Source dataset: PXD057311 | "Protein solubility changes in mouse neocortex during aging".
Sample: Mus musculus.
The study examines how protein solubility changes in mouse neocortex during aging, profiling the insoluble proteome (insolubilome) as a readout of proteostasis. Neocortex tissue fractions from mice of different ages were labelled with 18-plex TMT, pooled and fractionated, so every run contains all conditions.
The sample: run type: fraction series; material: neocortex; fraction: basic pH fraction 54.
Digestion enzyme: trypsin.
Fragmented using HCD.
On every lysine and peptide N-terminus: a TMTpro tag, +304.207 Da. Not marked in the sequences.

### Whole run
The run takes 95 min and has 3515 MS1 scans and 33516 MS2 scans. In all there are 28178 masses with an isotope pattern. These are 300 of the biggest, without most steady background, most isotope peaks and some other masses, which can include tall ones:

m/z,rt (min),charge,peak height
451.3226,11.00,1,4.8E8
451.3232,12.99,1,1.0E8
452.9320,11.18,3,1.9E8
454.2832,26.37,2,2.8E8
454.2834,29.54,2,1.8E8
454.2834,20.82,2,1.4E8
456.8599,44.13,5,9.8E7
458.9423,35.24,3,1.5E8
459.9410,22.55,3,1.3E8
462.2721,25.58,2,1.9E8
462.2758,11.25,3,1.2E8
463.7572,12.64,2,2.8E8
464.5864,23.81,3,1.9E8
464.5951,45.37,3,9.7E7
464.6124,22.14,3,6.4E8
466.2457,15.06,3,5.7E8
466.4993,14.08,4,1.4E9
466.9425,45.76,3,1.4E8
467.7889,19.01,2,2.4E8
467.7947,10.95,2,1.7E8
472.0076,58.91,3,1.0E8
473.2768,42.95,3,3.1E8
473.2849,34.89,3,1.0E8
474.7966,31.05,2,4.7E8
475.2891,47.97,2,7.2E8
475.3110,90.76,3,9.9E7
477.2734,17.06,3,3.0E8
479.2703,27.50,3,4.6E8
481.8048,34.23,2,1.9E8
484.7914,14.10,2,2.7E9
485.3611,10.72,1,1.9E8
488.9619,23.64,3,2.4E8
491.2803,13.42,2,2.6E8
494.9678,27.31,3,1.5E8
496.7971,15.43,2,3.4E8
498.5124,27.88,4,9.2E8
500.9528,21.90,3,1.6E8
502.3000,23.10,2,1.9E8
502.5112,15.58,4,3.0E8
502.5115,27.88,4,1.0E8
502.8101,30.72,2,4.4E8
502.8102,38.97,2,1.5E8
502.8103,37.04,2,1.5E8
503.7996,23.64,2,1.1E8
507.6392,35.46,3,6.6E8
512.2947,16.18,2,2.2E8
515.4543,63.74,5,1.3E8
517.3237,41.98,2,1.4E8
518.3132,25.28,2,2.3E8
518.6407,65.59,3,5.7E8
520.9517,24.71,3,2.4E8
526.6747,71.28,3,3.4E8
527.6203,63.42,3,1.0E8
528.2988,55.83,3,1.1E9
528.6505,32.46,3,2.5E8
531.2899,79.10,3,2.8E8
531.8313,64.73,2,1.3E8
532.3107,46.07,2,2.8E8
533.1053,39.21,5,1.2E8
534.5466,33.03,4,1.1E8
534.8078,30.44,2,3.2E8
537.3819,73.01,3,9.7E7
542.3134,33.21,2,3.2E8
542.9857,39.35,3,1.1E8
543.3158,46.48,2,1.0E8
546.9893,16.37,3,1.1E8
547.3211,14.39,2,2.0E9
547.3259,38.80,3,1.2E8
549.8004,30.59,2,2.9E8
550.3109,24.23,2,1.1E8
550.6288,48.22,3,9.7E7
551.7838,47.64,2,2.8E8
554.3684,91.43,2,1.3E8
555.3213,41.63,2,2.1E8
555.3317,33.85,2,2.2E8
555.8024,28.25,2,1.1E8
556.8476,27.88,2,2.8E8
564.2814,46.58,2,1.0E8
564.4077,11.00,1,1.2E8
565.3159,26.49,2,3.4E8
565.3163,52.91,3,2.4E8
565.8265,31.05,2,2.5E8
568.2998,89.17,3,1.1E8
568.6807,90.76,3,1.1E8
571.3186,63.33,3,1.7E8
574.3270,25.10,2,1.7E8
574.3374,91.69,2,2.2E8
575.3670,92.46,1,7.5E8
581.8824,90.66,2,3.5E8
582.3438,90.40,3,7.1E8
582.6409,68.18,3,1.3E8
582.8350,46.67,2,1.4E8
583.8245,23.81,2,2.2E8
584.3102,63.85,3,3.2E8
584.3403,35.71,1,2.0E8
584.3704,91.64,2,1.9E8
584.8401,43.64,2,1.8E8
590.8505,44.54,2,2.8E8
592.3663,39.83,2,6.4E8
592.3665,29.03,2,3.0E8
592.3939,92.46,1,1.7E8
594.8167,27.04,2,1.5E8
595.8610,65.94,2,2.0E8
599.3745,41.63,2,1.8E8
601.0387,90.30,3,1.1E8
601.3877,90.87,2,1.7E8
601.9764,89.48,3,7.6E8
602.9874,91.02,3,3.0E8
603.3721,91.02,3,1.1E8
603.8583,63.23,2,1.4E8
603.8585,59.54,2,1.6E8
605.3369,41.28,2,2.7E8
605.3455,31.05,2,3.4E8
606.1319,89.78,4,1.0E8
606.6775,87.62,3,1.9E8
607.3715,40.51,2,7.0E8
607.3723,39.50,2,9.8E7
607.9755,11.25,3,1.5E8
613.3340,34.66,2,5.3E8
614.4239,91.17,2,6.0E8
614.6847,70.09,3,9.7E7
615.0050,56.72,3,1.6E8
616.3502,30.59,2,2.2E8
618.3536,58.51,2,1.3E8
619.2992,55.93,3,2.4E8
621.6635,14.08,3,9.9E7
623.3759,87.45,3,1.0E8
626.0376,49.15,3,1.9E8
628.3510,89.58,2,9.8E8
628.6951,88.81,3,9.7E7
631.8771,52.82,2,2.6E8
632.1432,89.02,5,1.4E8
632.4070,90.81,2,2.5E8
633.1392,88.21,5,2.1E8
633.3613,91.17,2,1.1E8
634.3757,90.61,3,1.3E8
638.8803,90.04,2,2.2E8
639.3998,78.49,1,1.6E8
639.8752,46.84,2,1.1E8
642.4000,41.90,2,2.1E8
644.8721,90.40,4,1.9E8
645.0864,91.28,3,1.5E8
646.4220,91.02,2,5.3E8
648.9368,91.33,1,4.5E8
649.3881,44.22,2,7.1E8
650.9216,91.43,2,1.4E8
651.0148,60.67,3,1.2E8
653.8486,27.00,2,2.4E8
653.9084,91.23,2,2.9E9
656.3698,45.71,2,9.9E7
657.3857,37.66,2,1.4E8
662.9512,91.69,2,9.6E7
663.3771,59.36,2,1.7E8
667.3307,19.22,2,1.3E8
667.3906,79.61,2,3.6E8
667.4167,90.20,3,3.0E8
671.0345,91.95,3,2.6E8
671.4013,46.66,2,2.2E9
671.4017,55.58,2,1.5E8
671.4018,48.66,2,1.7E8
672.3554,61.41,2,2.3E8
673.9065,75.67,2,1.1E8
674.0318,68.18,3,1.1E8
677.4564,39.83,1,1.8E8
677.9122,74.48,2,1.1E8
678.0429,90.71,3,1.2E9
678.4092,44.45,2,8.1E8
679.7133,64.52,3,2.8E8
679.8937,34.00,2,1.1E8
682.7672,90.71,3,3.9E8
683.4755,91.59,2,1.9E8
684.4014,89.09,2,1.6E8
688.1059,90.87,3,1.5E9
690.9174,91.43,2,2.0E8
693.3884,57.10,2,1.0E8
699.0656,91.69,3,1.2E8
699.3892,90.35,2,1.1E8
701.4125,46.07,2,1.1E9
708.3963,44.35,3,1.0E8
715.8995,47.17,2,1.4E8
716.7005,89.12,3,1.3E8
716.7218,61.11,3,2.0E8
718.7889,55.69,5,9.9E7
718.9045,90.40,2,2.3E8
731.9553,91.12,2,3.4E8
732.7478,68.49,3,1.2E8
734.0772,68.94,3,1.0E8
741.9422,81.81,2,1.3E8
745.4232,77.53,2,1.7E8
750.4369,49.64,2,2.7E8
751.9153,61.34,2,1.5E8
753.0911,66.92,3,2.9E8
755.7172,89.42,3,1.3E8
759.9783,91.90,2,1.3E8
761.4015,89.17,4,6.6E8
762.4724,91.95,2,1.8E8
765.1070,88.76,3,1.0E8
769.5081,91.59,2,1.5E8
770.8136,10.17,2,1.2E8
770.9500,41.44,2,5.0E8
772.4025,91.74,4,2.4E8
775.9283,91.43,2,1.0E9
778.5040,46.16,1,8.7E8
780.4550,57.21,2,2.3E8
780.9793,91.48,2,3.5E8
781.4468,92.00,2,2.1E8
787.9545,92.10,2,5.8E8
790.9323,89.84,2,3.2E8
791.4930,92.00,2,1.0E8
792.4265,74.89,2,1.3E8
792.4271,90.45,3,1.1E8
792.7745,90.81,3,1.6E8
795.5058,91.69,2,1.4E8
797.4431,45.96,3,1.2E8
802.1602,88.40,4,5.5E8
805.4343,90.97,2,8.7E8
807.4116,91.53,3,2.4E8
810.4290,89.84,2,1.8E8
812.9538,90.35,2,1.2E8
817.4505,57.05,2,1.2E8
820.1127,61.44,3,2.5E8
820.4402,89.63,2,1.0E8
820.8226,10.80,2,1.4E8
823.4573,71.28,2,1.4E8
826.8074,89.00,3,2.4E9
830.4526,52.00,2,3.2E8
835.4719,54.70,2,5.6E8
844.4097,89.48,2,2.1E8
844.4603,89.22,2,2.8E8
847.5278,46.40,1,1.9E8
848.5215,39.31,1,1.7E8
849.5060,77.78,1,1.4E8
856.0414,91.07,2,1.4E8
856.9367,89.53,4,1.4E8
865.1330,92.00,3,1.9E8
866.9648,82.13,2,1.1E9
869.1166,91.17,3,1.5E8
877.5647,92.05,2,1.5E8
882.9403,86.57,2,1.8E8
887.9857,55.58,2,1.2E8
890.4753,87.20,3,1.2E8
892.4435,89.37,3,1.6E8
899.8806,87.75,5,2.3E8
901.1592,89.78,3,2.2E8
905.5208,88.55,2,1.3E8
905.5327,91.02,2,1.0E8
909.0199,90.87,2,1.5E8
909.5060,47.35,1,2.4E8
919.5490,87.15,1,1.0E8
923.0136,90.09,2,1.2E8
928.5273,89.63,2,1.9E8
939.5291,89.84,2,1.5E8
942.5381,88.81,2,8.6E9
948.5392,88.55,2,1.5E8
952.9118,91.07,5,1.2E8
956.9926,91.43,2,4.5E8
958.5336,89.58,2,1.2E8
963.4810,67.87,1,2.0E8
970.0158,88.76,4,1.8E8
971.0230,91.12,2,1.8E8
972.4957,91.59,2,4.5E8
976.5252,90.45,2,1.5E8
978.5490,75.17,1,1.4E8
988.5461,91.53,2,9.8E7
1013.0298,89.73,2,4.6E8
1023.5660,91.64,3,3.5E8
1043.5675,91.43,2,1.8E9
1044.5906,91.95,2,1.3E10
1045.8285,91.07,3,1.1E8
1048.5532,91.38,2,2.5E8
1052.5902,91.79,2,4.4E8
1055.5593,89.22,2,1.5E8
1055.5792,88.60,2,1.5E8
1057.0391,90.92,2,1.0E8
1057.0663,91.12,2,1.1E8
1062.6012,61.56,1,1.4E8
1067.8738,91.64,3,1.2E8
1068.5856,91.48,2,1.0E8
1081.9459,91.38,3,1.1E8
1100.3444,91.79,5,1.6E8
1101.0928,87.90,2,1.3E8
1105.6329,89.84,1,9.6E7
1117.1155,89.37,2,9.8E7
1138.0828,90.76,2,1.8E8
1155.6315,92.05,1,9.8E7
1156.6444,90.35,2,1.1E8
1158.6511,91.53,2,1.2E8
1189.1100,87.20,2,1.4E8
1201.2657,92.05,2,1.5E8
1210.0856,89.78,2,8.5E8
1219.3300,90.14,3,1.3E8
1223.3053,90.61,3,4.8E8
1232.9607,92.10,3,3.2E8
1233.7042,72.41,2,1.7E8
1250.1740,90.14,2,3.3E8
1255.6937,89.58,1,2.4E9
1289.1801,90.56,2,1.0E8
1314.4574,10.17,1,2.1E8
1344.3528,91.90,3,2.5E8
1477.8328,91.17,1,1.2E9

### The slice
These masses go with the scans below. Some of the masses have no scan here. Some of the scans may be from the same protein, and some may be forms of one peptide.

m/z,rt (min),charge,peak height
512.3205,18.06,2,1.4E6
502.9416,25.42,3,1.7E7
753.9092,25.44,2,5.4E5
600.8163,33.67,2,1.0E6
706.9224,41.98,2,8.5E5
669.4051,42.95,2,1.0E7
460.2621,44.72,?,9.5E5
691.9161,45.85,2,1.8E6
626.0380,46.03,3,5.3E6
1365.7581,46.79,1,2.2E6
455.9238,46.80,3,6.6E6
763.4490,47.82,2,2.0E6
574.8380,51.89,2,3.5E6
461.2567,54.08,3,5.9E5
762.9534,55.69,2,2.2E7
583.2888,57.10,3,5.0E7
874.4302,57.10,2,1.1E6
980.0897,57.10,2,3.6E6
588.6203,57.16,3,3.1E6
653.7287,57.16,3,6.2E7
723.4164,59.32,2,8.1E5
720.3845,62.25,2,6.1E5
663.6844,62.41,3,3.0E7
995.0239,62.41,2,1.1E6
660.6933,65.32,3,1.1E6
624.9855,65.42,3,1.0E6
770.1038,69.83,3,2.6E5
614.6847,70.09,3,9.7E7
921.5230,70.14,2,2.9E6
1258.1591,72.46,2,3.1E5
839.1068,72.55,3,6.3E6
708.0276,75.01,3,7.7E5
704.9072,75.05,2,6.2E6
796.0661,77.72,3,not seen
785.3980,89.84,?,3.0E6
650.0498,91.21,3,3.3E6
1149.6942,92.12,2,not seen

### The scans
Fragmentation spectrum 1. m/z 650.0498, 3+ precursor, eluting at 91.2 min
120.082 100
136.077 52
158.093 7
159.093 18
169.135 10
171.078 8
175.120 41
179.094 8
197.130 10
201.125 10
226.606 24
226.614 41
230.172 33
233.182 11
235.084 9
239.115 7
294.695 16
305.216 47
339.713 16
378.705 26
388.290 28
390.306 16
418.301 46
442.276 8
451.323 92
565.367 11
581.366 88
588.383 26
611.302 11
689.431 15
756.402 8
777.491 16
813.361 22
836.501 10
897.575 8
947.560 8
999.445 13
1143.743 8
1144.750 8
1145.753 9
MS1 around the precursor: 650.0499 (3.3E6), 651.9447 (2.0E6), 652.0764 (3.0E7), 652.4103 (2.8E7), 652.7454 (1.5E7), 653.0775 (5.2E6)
Peptide matches:
  LYPVTSFFTHK (0.99)
Fragment ions: 120.082: imm(F), 136.077: imm(Y), 169.135: internal PV-28, 197.130: internal PV, 201.125: internal VT, 239.115: internal TH, 294.695: y2^2, 305.216: tag ion, 390.306: a1, 418.301: b1, 451.323: y1, 581.366: b2, 588.383: y2, 689.431: y3, 777.491: b4, 836.501: y4, 947.560: b6-18

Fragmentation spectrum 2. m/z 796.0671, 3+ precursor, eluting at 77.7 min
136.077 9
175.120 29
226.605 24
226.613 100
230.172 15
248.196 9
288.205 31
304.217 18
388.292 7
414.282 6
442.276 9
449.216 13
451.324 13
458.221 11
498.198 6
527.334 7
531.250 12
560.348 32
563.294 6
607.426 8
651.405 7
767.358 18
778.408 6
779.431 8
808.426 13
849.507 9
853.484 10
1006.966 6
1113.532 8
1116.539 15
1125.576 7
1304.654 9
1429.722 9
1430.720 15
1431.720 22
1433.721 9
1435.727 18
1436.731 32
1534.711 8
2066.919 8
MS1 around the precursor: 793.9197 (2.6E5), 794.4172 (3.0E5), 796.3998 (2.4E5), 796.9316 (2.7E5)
Peptide matches:
  EYQRQDYMDAMAEK (0.60)
Fragment ions: 136.077: imm(Y), 451.324: y1, 651.405: y3, 767.358: b9^2, 853.484: y5

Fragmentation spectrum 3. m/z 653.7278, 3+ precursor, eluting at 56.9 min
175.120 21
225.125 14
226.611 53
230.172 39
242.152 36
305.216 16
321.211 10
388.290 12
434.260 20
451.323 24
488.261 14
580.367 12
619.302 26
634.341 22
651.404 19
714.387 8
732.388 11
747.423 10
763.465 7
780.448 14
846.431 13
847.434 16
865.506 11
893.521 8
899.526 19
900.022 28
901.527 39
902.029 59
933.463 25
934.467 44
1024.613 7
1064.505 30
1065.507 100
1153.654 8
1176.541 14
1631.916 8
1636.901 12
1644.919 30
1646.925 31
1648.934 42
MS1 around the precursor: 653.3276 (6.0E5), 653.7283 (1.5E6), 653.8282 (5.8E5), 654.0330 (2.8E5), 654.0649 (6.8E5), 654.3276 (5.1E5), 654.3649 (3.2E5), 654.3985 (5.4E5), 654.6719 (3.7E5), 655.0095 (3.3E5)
Peptide matches:
  EAELKEAEK (0.90)
Fragment ions: 305.216: tag ion, 434.260: b1, 451.323: y1, 580.367: y2, 634.341: b3, 651.404: y3, 747.423: b4, 763.465: y8^2, 780.448: y4

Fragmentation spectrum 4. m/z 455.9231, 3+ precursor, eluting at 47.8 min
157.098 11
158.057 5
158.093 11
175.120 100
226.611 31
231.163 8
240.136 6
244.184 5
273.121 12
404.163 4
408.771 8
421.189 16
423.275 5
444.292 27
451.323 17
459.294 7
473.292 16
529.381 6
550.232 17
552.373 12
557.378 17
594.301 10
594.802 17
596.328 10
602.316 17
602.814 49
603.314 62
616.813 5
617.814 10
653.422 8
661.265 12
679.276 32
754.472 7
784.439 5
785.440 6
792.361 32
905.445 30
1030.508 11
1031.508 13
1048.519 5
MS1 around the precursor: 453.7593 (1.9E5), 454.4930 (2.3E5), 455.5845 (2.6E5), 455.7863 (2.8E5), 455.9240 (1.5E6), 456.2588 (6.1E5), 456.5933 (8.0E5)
Peptide matches:
  RIIEEMDR (0.99)
Fragment ions: 158.093: y1-17, 175.120: y1, 231.163: b1^2, 273.121: y2-17, 404.163: y3-17, 408.771: b4^2, 421.189: y3, 473.292: b5^2, 550.232: y4, 557.378: b2-17, 596.328: b7^2, 661.265: y5-18, 679.276: y5, 792.361: y6, 905.445: y7

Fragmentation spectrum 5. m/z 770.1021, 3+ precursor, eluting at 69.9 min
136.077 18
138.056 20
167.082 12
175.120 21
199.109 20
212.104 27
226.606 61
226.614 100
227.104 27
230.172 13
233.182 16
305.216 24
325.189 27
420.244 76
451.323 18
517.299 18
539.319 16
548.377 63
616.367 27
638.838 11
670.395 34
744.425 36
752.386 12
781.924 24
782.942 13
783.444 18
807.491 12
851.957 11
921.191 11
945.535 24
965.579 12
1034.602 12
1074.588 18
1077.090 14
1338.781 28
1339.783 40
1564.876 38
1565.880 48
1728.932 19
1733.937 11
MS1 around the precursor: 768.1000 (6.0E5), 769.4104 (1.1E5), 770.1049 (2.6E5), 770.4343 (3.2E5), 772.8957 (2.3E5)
Peptide matches:
  DPVQPEPIYAESAKR (0.99)
Fragment ions: 136.077: imm(Y), 175.120: y1, 305.216: tag ion, 325.189: internal PVQ, 420.244: b1, 517.299: b2, 616.367: b3, 744.425: b4, 782.942: y11^2, 783.444: y11^2 13C, 965.579: y6, 1338.781: y9, 1339.783: y9 13C, 1564.876: y11, 1565.880: y11 13C

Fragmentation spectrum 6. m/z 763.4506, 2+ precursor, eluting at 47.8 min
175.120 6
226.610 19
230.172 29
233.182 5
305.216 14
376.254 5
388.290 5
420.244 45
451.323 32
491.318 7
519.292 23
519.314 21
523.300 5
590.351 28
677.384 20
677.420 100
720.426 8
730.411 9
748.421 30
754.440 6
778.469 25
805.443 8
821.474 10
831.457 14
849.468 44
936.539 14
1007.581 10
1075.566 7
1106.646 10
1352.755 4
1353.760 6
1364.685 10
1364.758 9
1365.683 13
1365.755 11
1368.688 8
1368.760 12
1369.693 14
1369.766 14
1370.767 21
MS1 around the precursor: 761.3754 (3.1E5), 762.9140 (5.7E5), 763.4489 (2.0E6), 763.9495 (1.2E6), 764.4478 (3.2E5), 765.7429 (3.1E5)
Peptide matches:
  DVASATPEK (0.90)
Fragment ions: 305.216: tag ion, 420.244: b1, 451.323: y1, 491.318: a2, 519.314: b2, 590.351: b3, 677.384: b4, 677.420: y3, 720.426: a5, 730.411: b5-18, 748.421: b5, 754.440: prec-18^2, 778.469: y4, 821.474: a6, 831.457: b6-18, 849.468: b6, 936.539: y6, 1007.581: y7, 1075.566: b8, 1106.646: y8

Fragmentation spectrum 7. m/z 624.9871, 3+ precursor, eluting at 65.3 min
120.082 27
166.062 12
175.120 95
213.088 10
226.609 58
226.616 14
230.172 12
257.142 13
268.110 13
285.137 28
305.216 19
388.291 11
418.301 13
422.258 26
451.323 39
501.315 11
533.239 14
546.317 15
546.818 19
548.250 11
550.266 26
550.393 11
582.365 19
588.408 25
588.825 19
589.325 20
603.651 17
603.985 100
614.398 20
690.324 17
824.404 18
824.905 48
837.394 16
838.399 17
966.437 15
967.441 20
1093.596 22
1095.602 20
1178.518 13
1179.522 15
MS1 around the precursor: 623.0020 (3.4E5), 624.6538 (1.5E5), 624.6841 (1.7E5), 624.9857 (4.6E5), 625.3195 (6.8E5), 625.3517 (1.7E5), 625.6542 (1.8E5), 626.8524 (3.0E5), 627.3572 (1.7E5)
Peptide matches:
  RGLPDEFGM[Oxidation]PYDR (0.90)
Fragment ions: 120.082: imm(F), 175.120: y1, 305.216: tag ion, 422.258: b5^2, 501.315: b2-17, 533.239: y4-17, 550.266: y4, 588.825: b8^2, 589.325: b8^2 13C, 603.651: prec-64^3, 614.398: b3-17, 690.324: y6-64, 837.394: y7-64, 838.399: y7-64 13C, 966.437: y8-64, 1178.518: y10-64, 1179.522: y10-64 13C

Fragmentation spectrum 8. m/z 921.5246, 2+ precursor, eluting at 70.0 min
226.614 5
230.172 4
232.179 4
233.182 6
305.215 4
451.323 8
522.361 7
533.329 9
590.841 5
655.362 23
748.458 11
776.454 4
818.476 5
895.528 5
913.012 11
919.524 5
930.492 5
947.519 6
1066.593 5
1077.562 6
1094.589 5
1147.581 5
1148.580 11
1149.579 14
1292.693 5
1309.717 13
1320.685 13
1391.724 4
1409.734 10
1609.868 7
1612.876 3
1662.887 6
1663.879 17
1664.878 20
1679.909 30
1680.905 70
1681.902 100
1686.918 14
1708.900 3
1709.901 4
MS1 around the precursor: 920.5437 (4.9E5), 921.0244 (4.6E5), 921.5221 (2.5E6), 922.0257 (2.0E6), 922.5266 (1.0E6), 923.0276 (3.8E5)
Peptide matches:
  LDEREFPEAK (0.99)
Fragment ions: 305.215: tag ion, 451.323: y1, 522.361: y2, 533.329: b2, 590.841: y7^2, 655.362: y8^2, 748.458: y4, 818.476: b4, 895.528: y5, 913.012: prec-17^2, 919.524: a5, 930.492: b5-17, 947.519: b5, 1066.593: a6, 1077.562: b6-17, 1094.589: b6, 1292.693: y8-17, 1309.717: y8, 1320.685: b8, 1391.724: b9

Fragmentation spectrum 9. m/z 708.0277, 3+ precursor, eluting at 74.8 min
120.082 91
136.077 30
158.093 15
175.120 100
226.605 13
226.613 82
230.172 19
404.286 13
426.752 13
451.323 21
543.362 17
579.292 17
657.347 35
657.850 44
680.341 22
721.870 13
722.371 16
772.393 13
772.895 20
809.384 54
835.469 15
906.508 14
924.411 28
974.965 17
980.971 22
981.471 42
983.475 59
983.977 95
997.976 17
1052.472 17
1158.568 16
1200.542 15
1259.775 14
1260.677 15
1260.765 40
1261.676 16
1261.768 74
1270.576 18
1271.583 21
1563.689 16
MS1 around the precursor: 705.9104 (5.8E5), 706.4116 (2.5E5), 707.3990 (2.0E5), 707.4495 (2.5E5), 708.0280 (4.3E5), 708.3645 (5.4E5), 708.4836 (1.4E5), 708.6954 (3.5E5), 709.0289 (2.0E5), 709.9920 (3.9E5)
Peptide matches:
  VRYEAFQDETFQER (0.99)
Fragment ions: 120.082: imm(F), 136.077: imm(Y), 158.093: y1-17, 175.120: y1, 404.286: b1, 426.752: b4^2, 543.362: b2-17, 579.292: y4, 657.347: b8^2, 657.850: b8^2 13C, 680.341: y5, 721.870: b9^2, 722.371: b9^2 13C, 772.393: b10^2, 772.895: b10^2 13C, 809.384: y6, 835.469: b4-17, 906.508: b5-17, 924.411: y7, 1052.472: y8, 1270.576: y10, 1271.583: y10 13C

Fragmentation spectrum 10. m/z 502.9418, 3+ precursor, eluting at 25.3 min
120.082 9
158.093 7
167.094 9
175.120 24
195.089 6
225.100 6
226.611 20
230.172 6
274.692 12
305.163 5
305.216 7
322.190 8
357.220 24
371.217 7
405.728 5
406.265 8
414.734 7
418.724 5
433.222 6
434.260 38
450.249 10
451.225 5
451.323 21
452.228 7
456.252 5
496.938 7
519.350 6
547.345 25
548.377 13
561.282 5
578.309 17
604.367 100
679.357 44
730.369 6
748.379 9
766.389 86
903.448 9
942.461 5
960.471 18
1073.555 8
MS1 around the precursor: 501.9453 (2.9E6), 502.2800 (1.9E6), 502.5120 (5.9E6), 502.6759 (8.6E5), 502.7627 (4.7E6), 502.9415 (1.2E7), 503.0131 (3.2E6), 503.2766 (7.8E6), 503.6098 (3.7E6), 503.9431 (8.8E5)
Peptide matches:
  ELGHSTQQFR (0.99)
Fragment ions: 120.082: imm(F), 158.093: y1-17, 167.094: internal GH-28, 175.120: y1, 195.089: internal GH, 225.100: internal HS, 305.163: y2-17, 305.216: tag ion, 322.190: y2, 371.217: b4^2, 405.728: b5-18^2, 406.265: a1, 414.734: b5^2, 433.222: y3-17, 434.260: b1, 450.249: y3, 452.228: y7^2, 456.252: b6-18^2, 496.938: prec-18^3, 519.350: a2, 547.345: b2, 561.282: y4-17, 578.309: y4, 604.367: b3, 679.357: y5, 748.379: y6-18, 766.389: y6, 903.448: y7, 942.461: y8-18, 960.471: y8, 1073.555: y9

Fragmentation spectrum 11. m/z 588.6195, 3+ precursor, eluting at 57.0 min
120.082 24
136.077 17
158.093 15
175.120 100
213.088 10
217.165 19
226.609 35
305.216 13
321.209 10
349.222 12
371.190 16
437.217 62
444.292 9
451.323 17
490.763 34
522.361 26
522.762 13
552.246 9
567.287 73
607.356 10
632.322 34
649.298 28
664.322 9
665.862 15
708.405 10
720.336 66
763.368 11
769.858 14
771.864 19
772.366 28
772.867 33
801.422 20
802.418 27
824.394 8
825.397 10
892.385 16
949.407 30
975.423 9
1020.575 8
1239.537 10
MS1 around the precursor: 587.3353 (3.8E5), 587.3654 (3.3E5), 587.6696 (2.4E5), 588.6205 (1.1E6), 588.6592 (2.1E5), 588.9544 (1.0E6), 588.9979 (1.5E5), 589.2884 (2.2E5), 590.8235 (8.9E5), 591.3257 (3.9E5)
Peptide matches:
  RYTM[Oxidation]GDAPDFDR (0.99)
Fragment ions: 120.082: imm(F), 136.077: imm(Y), 158.093: y1-17, 175.120: y1, 213.088: internal PD, 305.216: tag ion, 437.217: y3, 522.762: b6^2, 552.246: y4, 567.287: prec-64^3, 607.356: b2-17, 649.298: y5, 664.322: b9^2, 708.405: b3-17, 720.336: y6, 892.385: y8, 975.423: y9-64, 1239.537: y11-64

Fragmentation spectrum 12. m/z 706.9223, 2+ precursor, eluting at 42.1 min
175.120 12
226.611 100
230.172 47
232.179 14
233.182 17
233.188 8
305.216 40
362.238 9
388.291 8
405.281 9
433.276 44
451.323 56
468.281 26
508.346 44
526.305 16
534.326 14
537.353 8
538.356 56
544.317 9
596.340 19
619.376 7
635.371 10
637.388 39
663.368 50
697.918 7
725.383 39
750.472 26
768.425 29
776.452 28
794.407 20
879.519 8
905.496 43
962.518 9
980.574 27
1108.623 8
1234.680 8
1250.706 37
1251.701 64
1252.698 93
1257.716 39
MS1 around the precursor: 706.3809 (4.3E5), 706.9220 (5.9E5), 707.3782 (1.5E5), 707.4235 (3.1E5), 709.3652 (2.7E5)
Peptide matches:
  QTEIEGK (0.99)
Fragment ions: 305.216: tag ion, 405.281: a1, 433.276: b1, 451.323: y1, 508.346: y2, 534.326: b2, 619.376: y3-18, 635.371: a3, 637.388: y3, 663.368: b3, 697.918: prec-18^2, 750.472: y4, 776.452: b4, 879.519: y5, 905.496: b5, 962.518: b6, 980.574: y6

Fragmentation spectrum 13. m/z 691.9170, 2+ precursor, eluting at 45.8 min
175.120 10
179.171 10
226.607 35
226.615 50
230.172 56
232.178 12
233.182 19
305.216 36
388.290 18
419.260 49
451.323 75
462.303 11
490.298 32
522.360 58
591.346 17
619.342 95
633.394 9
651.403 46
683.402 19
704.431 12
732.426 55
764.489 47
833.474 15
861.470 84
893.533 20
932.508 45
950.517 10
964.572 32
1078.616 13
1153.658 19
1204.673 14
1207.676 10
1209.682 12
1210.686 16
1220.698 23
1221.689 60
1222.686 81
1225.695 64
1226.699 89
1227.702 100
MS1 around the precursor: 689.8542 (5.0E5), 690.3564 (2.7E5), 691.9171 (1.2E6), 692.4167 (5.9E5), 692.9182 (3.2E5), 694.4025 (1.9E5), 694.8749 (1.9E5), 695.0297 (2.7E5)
Peptide matches:
  NAELEAK (0.99)
Fragment ions: 305.216: tag ion, 419.260: b1, 451.323: y1, 462.303: a2, 490.298: b2, 522.360: y2, 591.346: a3, 619.342: b3, 633.394: y3-18, 651.403: y3, 683.402: prec-17^2, 704.431: a4, 732.426: b4, 764.489: y4, 833.474: a5, 861.470: b5, 893.533: y5, 932.508: b6, 964.572: y6

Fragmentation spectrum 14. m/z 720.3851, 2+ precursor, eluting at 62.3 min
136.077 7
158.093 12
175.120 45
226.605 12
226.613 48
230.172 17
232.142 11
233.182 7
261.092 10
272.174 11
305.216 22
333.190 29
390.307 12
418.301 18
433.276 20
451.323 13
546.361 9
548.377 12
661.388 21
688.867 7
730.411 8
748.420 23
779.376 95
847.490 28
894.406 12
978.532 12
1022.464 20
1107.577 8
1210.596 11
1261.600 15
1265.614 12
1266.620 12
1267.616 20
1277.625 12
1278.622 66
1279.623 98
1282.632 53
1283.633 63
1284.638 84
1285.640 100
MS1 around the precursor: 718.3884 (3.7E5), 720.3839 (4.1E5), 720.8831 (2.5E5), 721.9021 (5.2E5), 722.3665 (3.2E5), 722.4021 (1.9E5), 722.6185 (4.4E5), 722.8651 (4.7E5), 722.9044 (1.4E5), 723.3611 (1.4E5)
Peptide matches:
  LQDSVMEASR (0.99)
Fragment ions: 158.093: y1-17, 175.120: y1, 305.216: tag ion, 333.190: y3, 390.307: a1, 418.301: b1, 546.361: b2, 661.388: b3, 730.411: b4-18, 748.420: b4, 779.376: y7, 847.490: b5, 894.406: y8, 978.532: b6, 1022.464: y9, 1107.577: b7

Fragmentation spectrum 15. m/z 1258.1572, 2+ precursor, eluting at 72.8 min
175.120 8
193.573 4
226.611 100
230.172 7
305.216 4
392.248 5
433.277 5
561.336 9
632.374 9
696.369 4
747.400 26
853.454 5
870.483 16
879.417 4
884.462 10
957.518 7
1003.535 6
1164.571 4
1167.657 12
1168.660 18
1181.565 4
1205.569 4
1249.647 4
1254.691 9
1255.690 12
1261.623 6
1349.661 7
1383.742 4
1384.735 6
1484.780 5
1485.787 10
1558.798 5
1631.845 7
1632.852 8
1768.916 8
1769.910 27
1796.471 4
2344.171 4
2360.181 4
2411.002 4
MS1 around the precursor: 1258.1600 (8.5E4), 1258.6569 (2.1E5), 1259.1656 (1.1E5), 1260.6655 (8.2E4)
Peptide matches:
  GAQADHFTESPLSPGSQVQVR (0.99)
Fragment ions: 175.120: y1, 305.216: tag ion, 433.277: b2, 561.336: b3, 632.374: b4, 747.400: b5, 853.454: y8-17, 870.483: y8, 884.462: b6, 957.518: y9, 1167.657: y11, 1249.647: prec-17^2, 1254.691: y12, 1255.690: y12 13C, 1261.623: b9, 1383.742: y13, 1384.735: y13 13C, 1484.780: y14, 1558.798: b12, 1631.845: y15, 1632.852: y15 13C, 1768.916: y16

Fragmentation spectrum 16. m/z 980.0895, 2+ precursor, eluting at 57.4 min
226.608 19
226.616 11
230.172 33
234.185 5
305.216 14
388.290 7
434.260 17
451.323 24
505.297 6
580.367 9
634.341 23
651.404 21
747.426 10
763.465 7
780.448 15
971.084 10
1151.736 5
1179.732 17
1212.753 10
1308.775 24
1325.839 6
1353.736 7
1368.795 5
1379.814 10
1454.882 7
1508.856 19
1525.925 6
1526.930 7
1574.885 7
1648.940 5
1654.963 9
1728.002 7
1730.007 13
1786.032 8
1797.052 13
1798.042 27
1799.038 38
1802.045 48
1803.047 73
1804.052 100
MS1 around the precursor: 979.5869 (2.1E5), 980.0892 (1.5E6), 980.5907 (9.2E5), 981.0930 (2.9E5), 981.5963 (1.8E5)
Same neutral mass as scan 3, at another charge. Shared peaks include that scan's b1, b3, b4, y1, y2, y3, y4 and y8^2.
Peptide matches:
  EAELKEAEK (0.99)
Fragment ions: 305.216: tag ion, 434.260: b1, 451.323: y1, 505.297: b2, 580.367: y2, 634.341: b3, 651.404: y3, 747.426: b4, 763.465: y8^2, 780.448: y4, 971.084: prec-18^2, 1151.736: a5, 1179.732: b5, 1212.753: y5, 1308.775: b6, 1325.839: y6, 1379.814: b7, 1454.882: y7, 1508.856: b8, 1525.925: y8, 1526.930: y8 13C

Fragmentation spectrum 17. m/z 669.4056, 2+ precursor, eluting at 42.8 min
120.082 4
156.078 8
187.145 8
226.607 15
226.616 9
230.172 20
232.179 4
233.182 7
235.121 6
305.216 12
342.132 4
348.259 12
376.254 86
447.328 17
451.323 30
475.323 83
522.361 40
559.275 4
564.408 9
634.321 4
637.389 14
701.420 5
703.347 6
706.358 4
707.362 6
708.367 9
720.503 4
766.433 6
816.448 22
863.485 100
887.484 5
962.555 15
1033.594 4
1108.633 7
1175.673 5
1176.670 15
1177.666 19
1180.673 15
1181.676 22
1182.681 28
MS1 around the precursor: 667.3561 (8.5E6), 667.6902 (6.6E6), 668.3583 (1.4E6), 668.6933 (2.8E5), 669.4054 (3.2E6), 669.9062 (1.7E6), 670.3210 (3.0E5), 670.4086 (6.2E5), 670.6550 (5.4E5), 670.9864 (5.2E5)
Peptide matches:
  AVPEDAK (0.99)
Fragment ions: 305.216: tag ion, 342.132: internal PED, 348.259: a1, 376.254: b1, 447.328: a2, 451.323: y1, 475.323: b2, 522.361: y2, 637.389: y3, 701.420: b4, 766.433: y4, 816.448: b5, 863.485: y5, 887.484: b6, 962.555: y6

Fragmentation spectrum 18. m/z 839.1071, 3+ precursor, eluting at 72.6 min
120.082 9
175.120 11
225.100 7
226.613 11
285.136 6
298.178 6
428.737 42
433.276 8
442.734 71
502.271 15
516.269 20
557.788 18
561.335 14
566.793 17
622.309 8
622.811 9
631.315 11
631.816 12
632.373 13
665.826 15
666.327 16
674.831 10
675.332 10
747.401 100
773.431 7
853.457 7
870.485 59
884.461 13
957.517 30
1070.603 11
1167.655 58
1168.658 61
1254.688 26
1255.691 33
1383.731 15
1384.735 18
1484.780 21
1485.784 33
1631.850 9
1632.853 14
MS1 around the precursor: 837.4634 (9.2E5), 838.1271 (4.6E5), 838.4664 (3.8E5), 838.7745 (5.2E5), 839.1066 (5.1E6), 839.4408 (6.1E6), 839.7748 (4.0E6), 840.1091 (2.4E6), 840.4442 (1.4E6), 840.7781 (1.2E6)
The same neutral mass as scan 15, in a different charge state and at about the same time. Shared peaks include that scan's y1, y8, y9, y11, y12, y13, y14 and y15.
Peptide matches:
  GAQADHFTESPLSPGSQVQVR (0.99)
Fragment ions: 120.082: imm(F), 175.120: y1, 285.136: internal HF, 298.178: internal SPL, 433.276: b2, 442.734: b6^2, 516.269: b7^2, 557.788: b8-18^2, 561.335: b3, 566.793: b8^2, 622.309: b9-18^2, 622.811: b9-18^2 13C, 631.315: b9^2, 631.816: b9^2 13C, 632.373: b4, 665.826: b10-18^2, 666.327: b10-18^2 13C, 674.831: b10^2, 675.332: b10^2 13C, 747.401: b5, 773.431: y7, 853.457: y8-17, 870.485: y8, 884.461: b6, 957.517: y9, 1070.603: y10, 1167.655: y11, 1168.658: y11 13C, 1254.688: y12, 1255.691: y12 13C, 1383.731: y13, 1384.735: y13 13C, 1484.780: y14, 1485.784: y14 13C, 1631.850: y15, 1632.853: y15 13C

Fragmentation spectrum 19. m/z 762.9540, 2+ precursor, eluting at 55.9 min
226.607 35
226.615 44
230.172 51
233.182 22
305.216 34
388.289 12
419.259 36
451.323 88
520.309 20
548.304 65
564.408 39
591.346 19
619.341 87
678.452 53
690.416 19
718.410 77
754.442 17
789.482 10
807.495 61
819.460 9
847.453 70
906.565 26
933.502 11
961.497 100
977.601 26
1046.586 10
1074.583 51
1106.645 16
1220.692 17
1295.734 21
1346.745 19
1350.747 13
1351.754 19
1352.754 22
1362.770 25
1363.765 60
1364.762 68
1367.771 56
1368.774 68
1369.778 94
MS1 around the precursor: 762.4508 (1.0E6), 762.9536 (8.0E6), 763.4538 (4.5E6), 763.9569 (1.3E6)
Peptide matches:
  NEAVENIK (0.99)
Fragment ions: 305.216: tag ion, 419.259: b1, 451.323: y1, 520.309: a2, 548.304: b2, 564.408: y2, 591.346: a3, 619.341: b3, 678.452: y3, 690.416: a4, 718.410: b4, 754.442: prec-17^2, 789.482: y4-18, 807.495: y4, 819.460: a5, 847.453: b5, 906.565: y5, 933.502: a6, 961.497: b6, 977.601: y6, 1046.586: a7, 1074.583: b7, 1106.645: y7

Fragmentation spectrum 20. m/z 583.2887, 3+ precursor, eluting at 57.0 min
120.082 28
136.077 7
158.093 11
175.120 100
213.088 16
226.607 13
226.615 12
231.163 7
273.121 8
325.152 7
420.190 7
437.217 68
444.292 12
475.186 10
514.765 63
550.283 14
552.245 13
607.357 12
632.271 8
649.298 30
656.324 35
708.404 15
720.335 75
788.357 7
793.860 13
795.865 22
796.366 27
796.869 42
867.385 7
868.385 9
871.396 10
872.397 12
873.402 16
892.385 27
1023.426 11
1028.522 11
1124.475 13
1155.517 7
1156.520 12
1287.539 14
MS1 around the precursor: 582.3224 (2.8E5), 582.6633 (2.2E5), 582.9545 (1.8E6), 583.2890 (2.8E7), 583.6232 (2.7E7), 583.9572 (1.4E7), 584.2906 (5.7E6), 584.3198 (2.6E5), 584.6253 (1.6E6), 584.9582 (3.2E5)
Relative to scan 11, this peptide measures about 15.99 Da lighter. Shared peaks include that scan's y1, y3, y4, y5, y6 and y8. Shifted by that mass, divided by the ion's charge: that scan's b6^2 to 514.765, b9^2 to 656.324.
Peptide matches:
  RYTMGDAPDFDR (0.99)
Fragment ions: 120.082: imm(F), 136.077: imm(Y), 158.093: y1-17, 175.120: y1, 213.088: internal PD, 231.163: b1^2, 273.121: y2-17, 325.152: y5^2, 420.190: y3-17, 437.217: y3, 475.186: internal PDFD, 514.765: b6^2, 550.283: b7^2, 552.245: y4, 607.357: b2-17, 632.271: y5-17, 649.298: y5, 656.324: b9^2, 708.404: b3-17, 720.335: y6, 892.385: y8, 1023.426: y9, 1028.522: b6, 1124.475: y10, 1287.539: y11

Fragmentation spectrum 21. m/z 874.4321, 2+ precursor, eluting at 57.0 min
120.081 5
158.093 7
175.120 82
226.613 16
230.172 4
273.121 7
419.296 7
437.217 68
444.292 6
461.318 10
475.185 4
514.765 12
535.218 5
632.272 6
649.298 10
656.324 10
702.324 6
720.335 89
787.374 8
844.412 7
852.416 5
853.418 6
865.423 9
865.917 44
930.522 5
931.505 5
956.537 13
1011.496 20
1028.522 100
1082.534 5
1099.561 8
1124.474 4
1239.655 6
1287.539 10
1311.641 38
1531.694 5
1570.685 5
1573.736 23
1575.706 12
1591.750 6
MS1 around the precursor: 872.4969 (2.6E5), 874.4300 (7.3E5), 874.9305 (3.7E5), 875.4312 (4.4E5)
The same neutral mass as scan 20, in a different charge state and at about the same time. The peaks in common include scan 20's b6^2, b9^2, y1, y3, y5, y6, y10 and y11.
Peptide matches:
  RYTMGDAPDFDR (0.99)
Fragment ions: 120.081: imm(F), 158.093: y1-17, 175.120: y1, 273.121: y2-17, 437.217: y3, 461.318: b1, 475.185: internal PDFD, 514.765: b6^2, 535.218: y4-17, 632.272: y5-17, 649.298: y5, 656.324: b9^2, 702.324: y6-18, 720.335: y6, 787.374: b11^2, 865.423: prec-18^2, 865.917: prec-17^2, 1011.496: b6-17, 1028.522: b6, 1082.534: b7-17, 1099.561: b7, 1124.474: y10, 1287.539: y11, 1311.641: b9, 1573.736: b11

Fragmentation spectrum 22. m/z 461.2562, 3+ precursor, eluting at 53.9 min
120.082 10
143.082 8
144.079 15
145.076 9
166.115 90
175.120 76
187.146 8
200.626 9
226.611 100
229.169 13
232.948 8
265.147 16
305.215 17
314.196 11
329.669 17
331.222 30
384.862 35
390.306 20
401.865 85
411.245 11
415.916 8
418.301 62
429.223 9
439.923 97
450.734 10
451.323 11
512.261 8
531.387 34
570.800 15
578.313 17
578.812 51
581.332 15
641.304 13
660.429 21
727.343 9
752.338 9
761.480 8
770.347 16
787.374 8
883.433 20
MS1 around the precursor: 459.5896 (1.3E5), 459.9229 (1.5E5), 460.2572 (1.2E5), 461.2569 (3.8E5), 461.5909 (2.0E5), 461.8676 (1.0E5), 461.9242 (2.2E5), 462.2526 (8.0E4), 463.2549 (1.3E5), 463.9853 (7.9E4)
Peptide matches:
  IIEEM[Oxidation]DRR (0.99)
Fragment ions: 166.115: y2^2, 175.120: y1, 305.215: tag ion, 314.196: y2-17, 331.222: y2, 390.306: a1, 418.301: b1, 429.223: y3-17, 439.923: prec-64^3, 531.387: b2, 660.429: b3, 787.374: y6-64

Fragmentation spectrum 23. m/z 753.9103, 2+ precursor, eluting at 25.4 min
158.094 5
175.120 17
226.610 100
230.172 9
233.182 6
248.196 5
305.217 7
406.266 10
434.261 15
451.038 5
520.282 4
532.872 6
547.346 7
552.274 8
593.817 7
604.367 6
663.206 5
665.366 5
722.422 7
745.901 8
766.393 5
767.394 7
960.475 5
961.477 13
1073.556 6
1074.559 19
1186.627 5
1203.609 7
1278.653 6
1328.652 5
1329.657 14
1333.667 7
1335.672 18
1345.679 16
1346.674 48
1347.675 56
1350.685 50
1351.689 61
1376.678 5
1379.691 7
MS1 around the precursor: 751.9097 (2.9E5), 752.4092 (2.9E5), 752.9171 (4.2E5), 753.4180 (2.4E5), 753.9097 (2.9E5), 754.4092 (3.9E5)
Same neutral mass as scan 10, at another charge and at about the same time. Shared peaks include that scan's b1, b2, b3, y1, y6, y8 and y9.
Peptide matches:
  ELGHSTQQFR (0.90)
Fragment ions: 158.094: y1-17, 175.120: y1, 305.217: tag ion, 406.266: a1, 434.261: b1, 520.282: b7-18^2, 547.346: b2, 604.367: b3, 766.393: y6, 960.475: y8, 1073.556: y9

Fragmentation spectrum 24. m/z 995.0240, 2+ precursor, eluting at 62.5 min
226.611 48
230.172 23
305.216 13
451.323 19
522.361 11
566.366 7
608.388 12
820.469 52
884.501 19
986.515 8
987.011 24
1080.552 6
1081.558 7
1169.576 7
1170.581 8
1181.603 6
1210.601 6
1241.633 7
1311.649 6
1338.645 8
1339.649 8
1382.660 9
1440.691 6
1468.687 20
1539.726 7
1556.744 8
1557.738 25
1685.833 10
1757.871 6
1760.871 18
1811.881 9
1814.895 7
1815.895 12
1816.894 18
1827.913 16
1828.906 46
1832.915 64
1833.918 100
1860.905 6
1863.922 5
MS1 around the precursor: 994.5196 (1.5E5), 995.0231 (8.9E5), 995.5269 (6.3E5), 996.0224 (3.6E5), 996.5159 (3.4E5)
Peptide matches:
  FRPDMEEEEAK (0.99)
Fragment ions: 305.216: tag ion, 451.323: y1, 522.361: y2, 608.388: b2, 820.469: b4, 986.515: prec-17^2, 1080.552: b6, 1081.558: b6 13C, 1169.576: y7, 1170.581: y7 13C, 1338.645: b8, 1339.649: b8 13C

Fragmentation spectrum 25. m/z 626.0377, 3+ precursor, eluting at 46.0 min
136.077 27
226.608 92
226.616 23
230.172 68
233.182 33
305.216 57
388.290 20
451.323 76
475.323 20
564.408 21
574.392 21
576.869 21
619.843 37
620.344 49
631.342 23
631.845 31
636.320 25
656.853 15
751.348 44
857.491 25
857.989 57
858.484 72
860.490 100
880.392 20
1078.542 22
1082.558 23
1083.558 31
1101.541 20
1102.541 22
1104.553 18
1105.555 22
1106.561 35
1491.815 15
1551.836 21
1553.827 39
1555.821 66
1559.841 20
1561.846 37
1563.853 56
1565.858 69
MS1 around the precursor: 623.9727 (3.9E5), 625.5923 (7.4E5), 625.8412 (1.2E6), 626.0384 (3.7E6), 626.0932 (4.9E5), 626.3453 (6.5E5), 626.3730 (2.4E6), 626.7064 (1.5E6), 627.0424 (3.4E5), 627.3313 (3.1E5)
Peptide matches:
  SEDDEKLK (0.90)
Fragment ions: 305.216: tag ion, 451.323: y1, 564.408: y2, 636.320: b3, 656.853: b6^2, 751.348: b4, 880.392: b5

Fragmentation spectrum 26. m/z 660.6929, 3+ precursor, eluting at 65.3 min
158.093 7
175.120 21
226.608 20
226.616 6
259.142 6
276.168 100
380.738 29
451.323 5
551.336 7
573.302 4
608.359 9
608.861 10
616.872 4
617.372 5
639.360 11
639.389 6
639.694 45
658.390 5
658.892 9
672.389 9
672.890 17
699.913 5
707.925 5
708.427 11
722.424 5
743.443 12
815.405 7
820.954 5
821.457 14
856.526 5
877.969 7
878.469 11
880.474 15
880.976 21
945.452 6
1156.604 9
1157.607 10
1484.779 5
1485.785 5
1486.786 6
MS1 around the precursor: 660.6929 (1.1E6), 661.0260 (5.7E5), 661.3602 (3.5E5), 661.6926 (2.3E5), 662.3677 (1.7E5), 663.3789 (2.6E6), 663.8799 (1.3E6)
Peptide matches:
  IRADIVENQVM[Oxidation]DTR (0.90)
Fragment ions: 158.093: y1-17, 175.120: y1, 259.142: y2-17, 276.168: y2, 380.738: b4^2, 551.336: b7^2, 573.302: y5-64, 608.359: b8^2, 608.861: b8^2 13C, 639.360: prec-64^3, 672.389: b9^2, 743.443: b4-17, 815.405: y7-64, 856.526: b5-17, 1156.604: y10-64, 1157.607: y10-64 13C

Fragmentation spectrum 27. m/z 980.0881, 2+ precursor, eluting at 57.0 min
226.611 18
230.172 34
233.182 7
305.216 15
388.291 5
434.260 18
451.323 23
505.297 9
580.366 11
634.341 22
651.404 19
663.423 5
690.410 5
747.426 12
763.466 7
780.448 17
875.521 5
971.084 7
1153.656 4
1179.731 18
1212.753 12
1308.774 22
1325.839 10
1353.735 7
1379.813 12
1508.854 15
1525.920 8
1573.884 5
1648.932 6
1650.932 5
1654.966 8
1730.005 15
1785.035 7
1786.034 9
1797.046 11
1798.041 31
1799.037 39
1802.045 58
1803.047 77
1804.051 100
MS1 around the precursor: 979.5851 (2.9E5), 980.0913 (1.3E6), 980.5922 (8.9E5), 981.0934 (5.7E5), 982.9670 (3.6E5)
Same neutral mass as scan 3, in a different charge state and at about the same time. Shared peaks include that scan's b1, b3, b4, y1, y2, y3, y4 and y8^2.
Peptide matches:
  EAELKEAEK (0.99)
Fragment ions: 305.216: tag ion, 434.260: b1, 451.323: y1, 505.297: b2, 580.366: y2, 634.341: b3, 651.404: y3, 663.423: y6^2, 690.410: b7^2, 747.426: b4, 763.466: y8^2, 780.448: y4, 971.084: prec-18^2, 1179.731: b5, 1212.753: y5, 1308.774: b6, 1325.839: y6, 1379.813: b7, 1508.854: b8, 1525.920: y8

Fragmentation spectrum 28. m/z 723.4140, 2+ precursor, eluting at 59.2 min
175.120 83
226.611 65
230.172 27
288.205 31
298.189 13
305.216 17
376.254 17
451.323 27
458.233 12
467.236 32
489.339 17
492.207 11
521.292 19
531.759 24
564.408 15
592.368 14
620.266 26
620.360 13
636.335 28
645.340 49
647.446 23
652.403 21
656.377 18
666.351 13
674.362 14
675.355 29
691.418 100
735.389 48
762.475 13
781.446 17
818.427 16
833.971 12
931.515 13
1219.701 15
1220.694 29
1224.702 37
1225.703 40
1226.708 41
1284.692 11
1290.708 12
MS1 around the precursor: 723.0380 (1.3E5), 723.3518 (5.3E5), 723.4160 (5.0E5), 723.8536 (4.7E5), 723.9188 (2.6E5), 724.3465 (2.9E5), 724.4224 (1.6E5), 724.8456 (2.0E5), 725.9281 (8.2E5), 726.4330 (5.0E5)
Peptide matches:
  SEVDM[Oxidation]LK (0.90)
Fragment ions: 305.216: tag ion, 451.323: y1, 521.292: b2, 564.408: y2, 592.368: a3, 620.360: b3, 647.446: y3-64, 691.418: prec-64^2, 735.389: b4, 762.475: y4-64, 818.427: b5-64, 931.515: b6-64

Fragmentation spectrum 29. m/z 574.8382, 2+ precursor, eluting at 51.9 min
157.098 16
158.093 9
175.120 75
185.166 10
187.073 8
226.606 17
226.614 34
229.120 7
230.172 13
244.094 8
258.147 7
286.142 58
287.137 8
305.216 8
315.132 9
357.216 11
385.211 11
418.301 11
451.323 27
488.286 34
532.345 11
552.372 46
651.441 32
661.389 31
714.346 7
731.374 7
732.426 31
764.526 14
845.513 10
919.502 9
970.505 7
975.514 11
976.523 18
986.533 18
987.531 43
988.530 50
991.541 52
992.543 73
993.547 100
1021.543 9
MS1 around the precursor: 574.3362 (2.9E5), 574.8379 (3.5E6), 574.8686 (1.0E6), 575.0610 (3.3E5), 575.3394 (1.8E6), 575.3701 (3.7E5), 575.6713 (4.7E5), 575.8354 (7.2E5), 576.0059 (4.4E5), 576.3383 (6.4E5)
Peptide matches:
  LNEALER (0.99)
Fragment ions: 158.093: y1-17, 175.120: y1, 287.137: y2-17, 305.216: tag ion, 315.132: internal NEA, 418.301: b1, 488.286: y4, 532.345: b2, 661.389: b3, 714.346: y6-17, 731.374: y6, 732.426: b4, 845.513: b5

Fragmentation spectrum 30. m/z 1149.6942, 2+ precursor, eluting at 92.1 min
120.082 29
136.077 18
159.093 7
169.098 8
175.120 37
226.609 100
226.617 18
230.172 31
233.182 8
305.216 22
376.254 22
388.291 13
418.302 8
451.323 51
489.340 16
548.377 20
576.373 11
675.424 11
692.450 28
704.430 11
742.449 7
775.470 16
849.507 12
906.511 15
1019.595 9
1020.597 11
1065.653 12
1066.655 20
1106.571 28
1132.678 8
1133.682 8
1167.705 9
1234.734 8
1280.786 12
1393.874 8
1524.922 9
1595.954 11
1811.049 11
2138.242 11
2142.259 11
Peptide matches:
  ALSQAMLLTPYLPPPLLR (0.99)
Fragment ions: 136.077: imm(Y), 175.120: y1, 305.216: tag ion, 376.254: b1, 489.340: b2, 548.377: a3, 576.373: b3, 675.424: y6-17, 692.450: y6, 704.430: b4, 775.470: b5, 906.511: b6, 1019.595: b7, 1020.597: b7 13C, 1065.653: y9, 1132.678: b8, 1133.682: b8 13C

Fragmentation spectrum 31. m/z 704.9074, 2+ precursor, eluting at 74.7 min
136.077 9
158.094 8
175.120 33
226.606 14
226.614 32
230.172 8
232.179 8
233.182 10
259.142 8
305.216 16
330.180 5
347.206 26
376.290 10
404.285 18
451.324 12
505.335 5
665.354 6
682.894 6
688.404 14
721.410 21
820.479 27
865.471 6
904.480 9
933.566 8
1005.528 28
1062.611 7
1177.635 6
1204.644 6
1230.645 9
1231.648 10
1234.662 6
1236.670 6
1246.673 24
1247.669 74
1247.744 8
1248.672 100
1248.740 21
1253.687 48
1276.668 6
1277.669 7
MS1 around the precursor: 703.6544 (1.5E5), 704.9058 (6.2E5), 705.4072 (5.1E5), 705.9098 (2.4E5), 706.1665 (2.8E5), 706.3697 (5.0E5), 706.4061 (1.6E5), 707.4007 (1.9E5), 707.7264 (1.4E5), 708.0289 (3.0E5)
Peptide matches:
  VTSEVLEATR (0.99)
Fragment ions: 158.094: y1-17, 175.120: y1, 259.142: y2-17, 305.216: tag ion, 330.180: y3-17, 347.206: y3, 376.290: a1, 404.285: b1, 505.335: b2, 688.404: y6, 721.410: b4, 820.479: b5, 904.480: y8, 933.566: b6, 1005.528: y9, 1062.611: b7

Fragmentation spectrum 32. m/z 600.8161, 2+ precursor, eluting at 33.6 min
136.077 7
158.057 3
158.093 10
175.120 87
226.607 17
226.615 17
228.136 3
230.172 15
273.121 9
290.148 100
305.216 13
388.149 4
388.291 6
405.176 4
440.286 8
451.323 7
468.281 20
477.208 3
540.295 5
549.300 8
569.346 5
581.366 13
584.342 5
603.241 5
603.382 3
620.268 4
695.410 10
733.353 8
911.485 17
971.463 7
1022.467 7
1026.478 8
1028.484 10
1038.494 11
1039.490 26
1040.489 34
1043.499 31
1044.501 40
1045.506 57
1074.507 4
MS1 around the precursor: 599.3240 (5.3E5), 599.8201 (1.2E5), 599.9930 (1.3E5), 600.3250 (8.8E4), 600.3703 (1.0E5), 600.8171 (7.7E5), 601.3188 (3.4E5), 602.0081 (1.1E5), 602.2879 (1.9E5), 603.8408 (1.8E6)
Peptide matches:
  YLNTDDR (0.99)
Fragment ions: 136.077: imm(Y), 158.093: y1-17, 175.120: y1, 228.136: internal LN, 273.121: y2-17, 290.148: y2, 305.216: tag ion, 388.149: y3-17, 405.176: y3, 440.286: a1, 468.281: b1, 581.366: b2, 603.241: y5-17, 620.268: y5, 695.410: b3, 733.353: y6, 911.485: b5

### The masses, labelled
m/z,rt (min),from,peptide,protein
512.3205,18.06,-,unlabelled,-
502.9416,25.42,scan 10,ELGHSTQQFR,Bcar1
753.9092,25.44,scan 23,ELGHSTQQFR,Bcar1
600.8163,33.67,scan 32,YLNTDDR,Napepld
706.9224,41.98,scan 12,QTEIEGK,Pakap
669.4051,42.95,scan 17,AVPEDAK,Bcar1
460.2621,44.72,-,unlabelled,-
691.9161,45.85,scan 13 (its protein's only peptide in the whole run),NAELEAK,Plekhd1 (rests on one peptide)
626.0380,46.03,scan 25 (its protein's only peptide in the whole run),SEDDEKLK,Sarnp (rests on one peptide)
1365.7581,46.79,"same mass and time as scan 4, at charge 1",RIIEEMDR,Gria3
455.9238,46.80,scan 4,RIIEEMDR,Gria3
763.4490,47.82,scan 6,DVASATPEK,Poldip2
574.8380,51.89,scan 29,LNEALER,Napepld
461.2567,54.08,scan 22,IIEEM[Oxidation]DRR,Gria3
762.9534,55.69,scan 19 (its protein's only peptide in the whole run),NEAVENIK,Plcl1 (rests on one peptide)
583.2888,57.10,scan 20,RYTMGDAPDFDR,Gstm1
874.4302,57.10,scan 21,RYTMGDAPDFDR,Gstm1
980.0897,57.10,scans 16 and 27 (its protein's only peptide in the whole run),EAELKEAEK,Septin6 (or a close relative) (rests on one peptide)
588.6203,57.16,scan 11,RYTM[Oxidation]GDAPDFDR,Gstm1
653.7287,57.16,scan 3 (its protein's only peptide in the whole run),EAELKEAEK,Septin6 (or a close relative) (rests on one peptide)
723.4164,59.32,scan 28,SEVDM[Oxidation]LK,Anxa2
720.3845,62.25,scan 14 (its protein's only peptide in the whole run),LQDSVMEASR,Rad21 (rests on one peptide)
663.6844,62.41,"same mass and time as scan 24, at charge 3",FRPDMEEEEAK,Psmb7
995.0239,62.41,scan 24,FRPDMEEEEAK,Psmb7
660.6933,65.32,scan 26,IRADIVENQVM[Oxidation]DTR,Gstm1
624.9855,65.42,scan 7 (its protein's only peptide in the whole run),RGLPDEFGM[Oxidation]PYDR,Shisa6 (rests on one peptide)
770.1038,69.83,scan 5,DPVQPEPIYAESAKR,Prag1
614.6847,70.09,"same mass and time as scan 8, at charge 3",LDEREFPEAK,Gria3
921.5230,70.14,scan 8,LDEREFPEAK,Gria3
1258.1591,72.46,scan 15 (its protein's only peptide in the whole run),GAQADHFTESPLSPGSQVQVR,Aarsd1 (rests on one peptide)
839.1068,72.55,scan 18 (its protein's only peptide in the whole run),GAQADHFTESPLSPGSQVQVR,Aarsd1 (rests on one peptide)
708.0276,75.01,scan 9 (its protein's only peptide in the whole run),VRYEAFQDETFQER,Heph (rests on one peptide)
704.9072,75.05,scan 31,VTSEVLEATR,Pakap
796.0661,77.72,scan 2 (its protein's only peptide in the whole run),EYQRQDYMDAMAEK (uncertain),"Prkrip1, if the peptide is right (rests on one peptide)"
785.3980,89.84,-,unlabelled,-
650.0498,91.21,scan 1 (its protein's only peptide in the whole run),LYPVTSFFTHK,Pdpr (rests on one peptide)
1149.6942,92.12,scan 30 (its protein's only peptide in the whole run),ALSQAMLLTPYLPPPLLR,Letmd1 (rests on one peptide)

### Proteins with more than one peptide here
- Scans 4, 8 and 22: 3 peptides of Glutamate receptor 3 (Gria3, Q9Z2W9). These scans cover residues 198-206 and 284-293 of its 888 residues.
- Scans 10, 17 and 23: 2 peptides of Breast cancer anti-estrogen resistance protein 1 (Bcar1, Q61140). These scans cover residues 589-595 and 856-865 of its 874 residues.
- Scans 11, 20, 21 and 26: 2 peptides of Glutathione S-transferase Mu 1 (Gstm1, P10649). These scans cover residues 32-43 and 95-108 of its 218 residues.
- Scans 12 and 31: 2 peptides of PALM2-AKAP2 fusion protein (Pakap, O54931). These scans cover residues 21-27 and 1054-1063 of its 1089 residues.
- Scans 29 and 32: 2 peptides of N-acyl-phosphatidylethanolamine-hydrolyzing phospholipase D (Napepld, Q8BH82). These scans cover residues 361-367 and 385-391 of its 396 residues.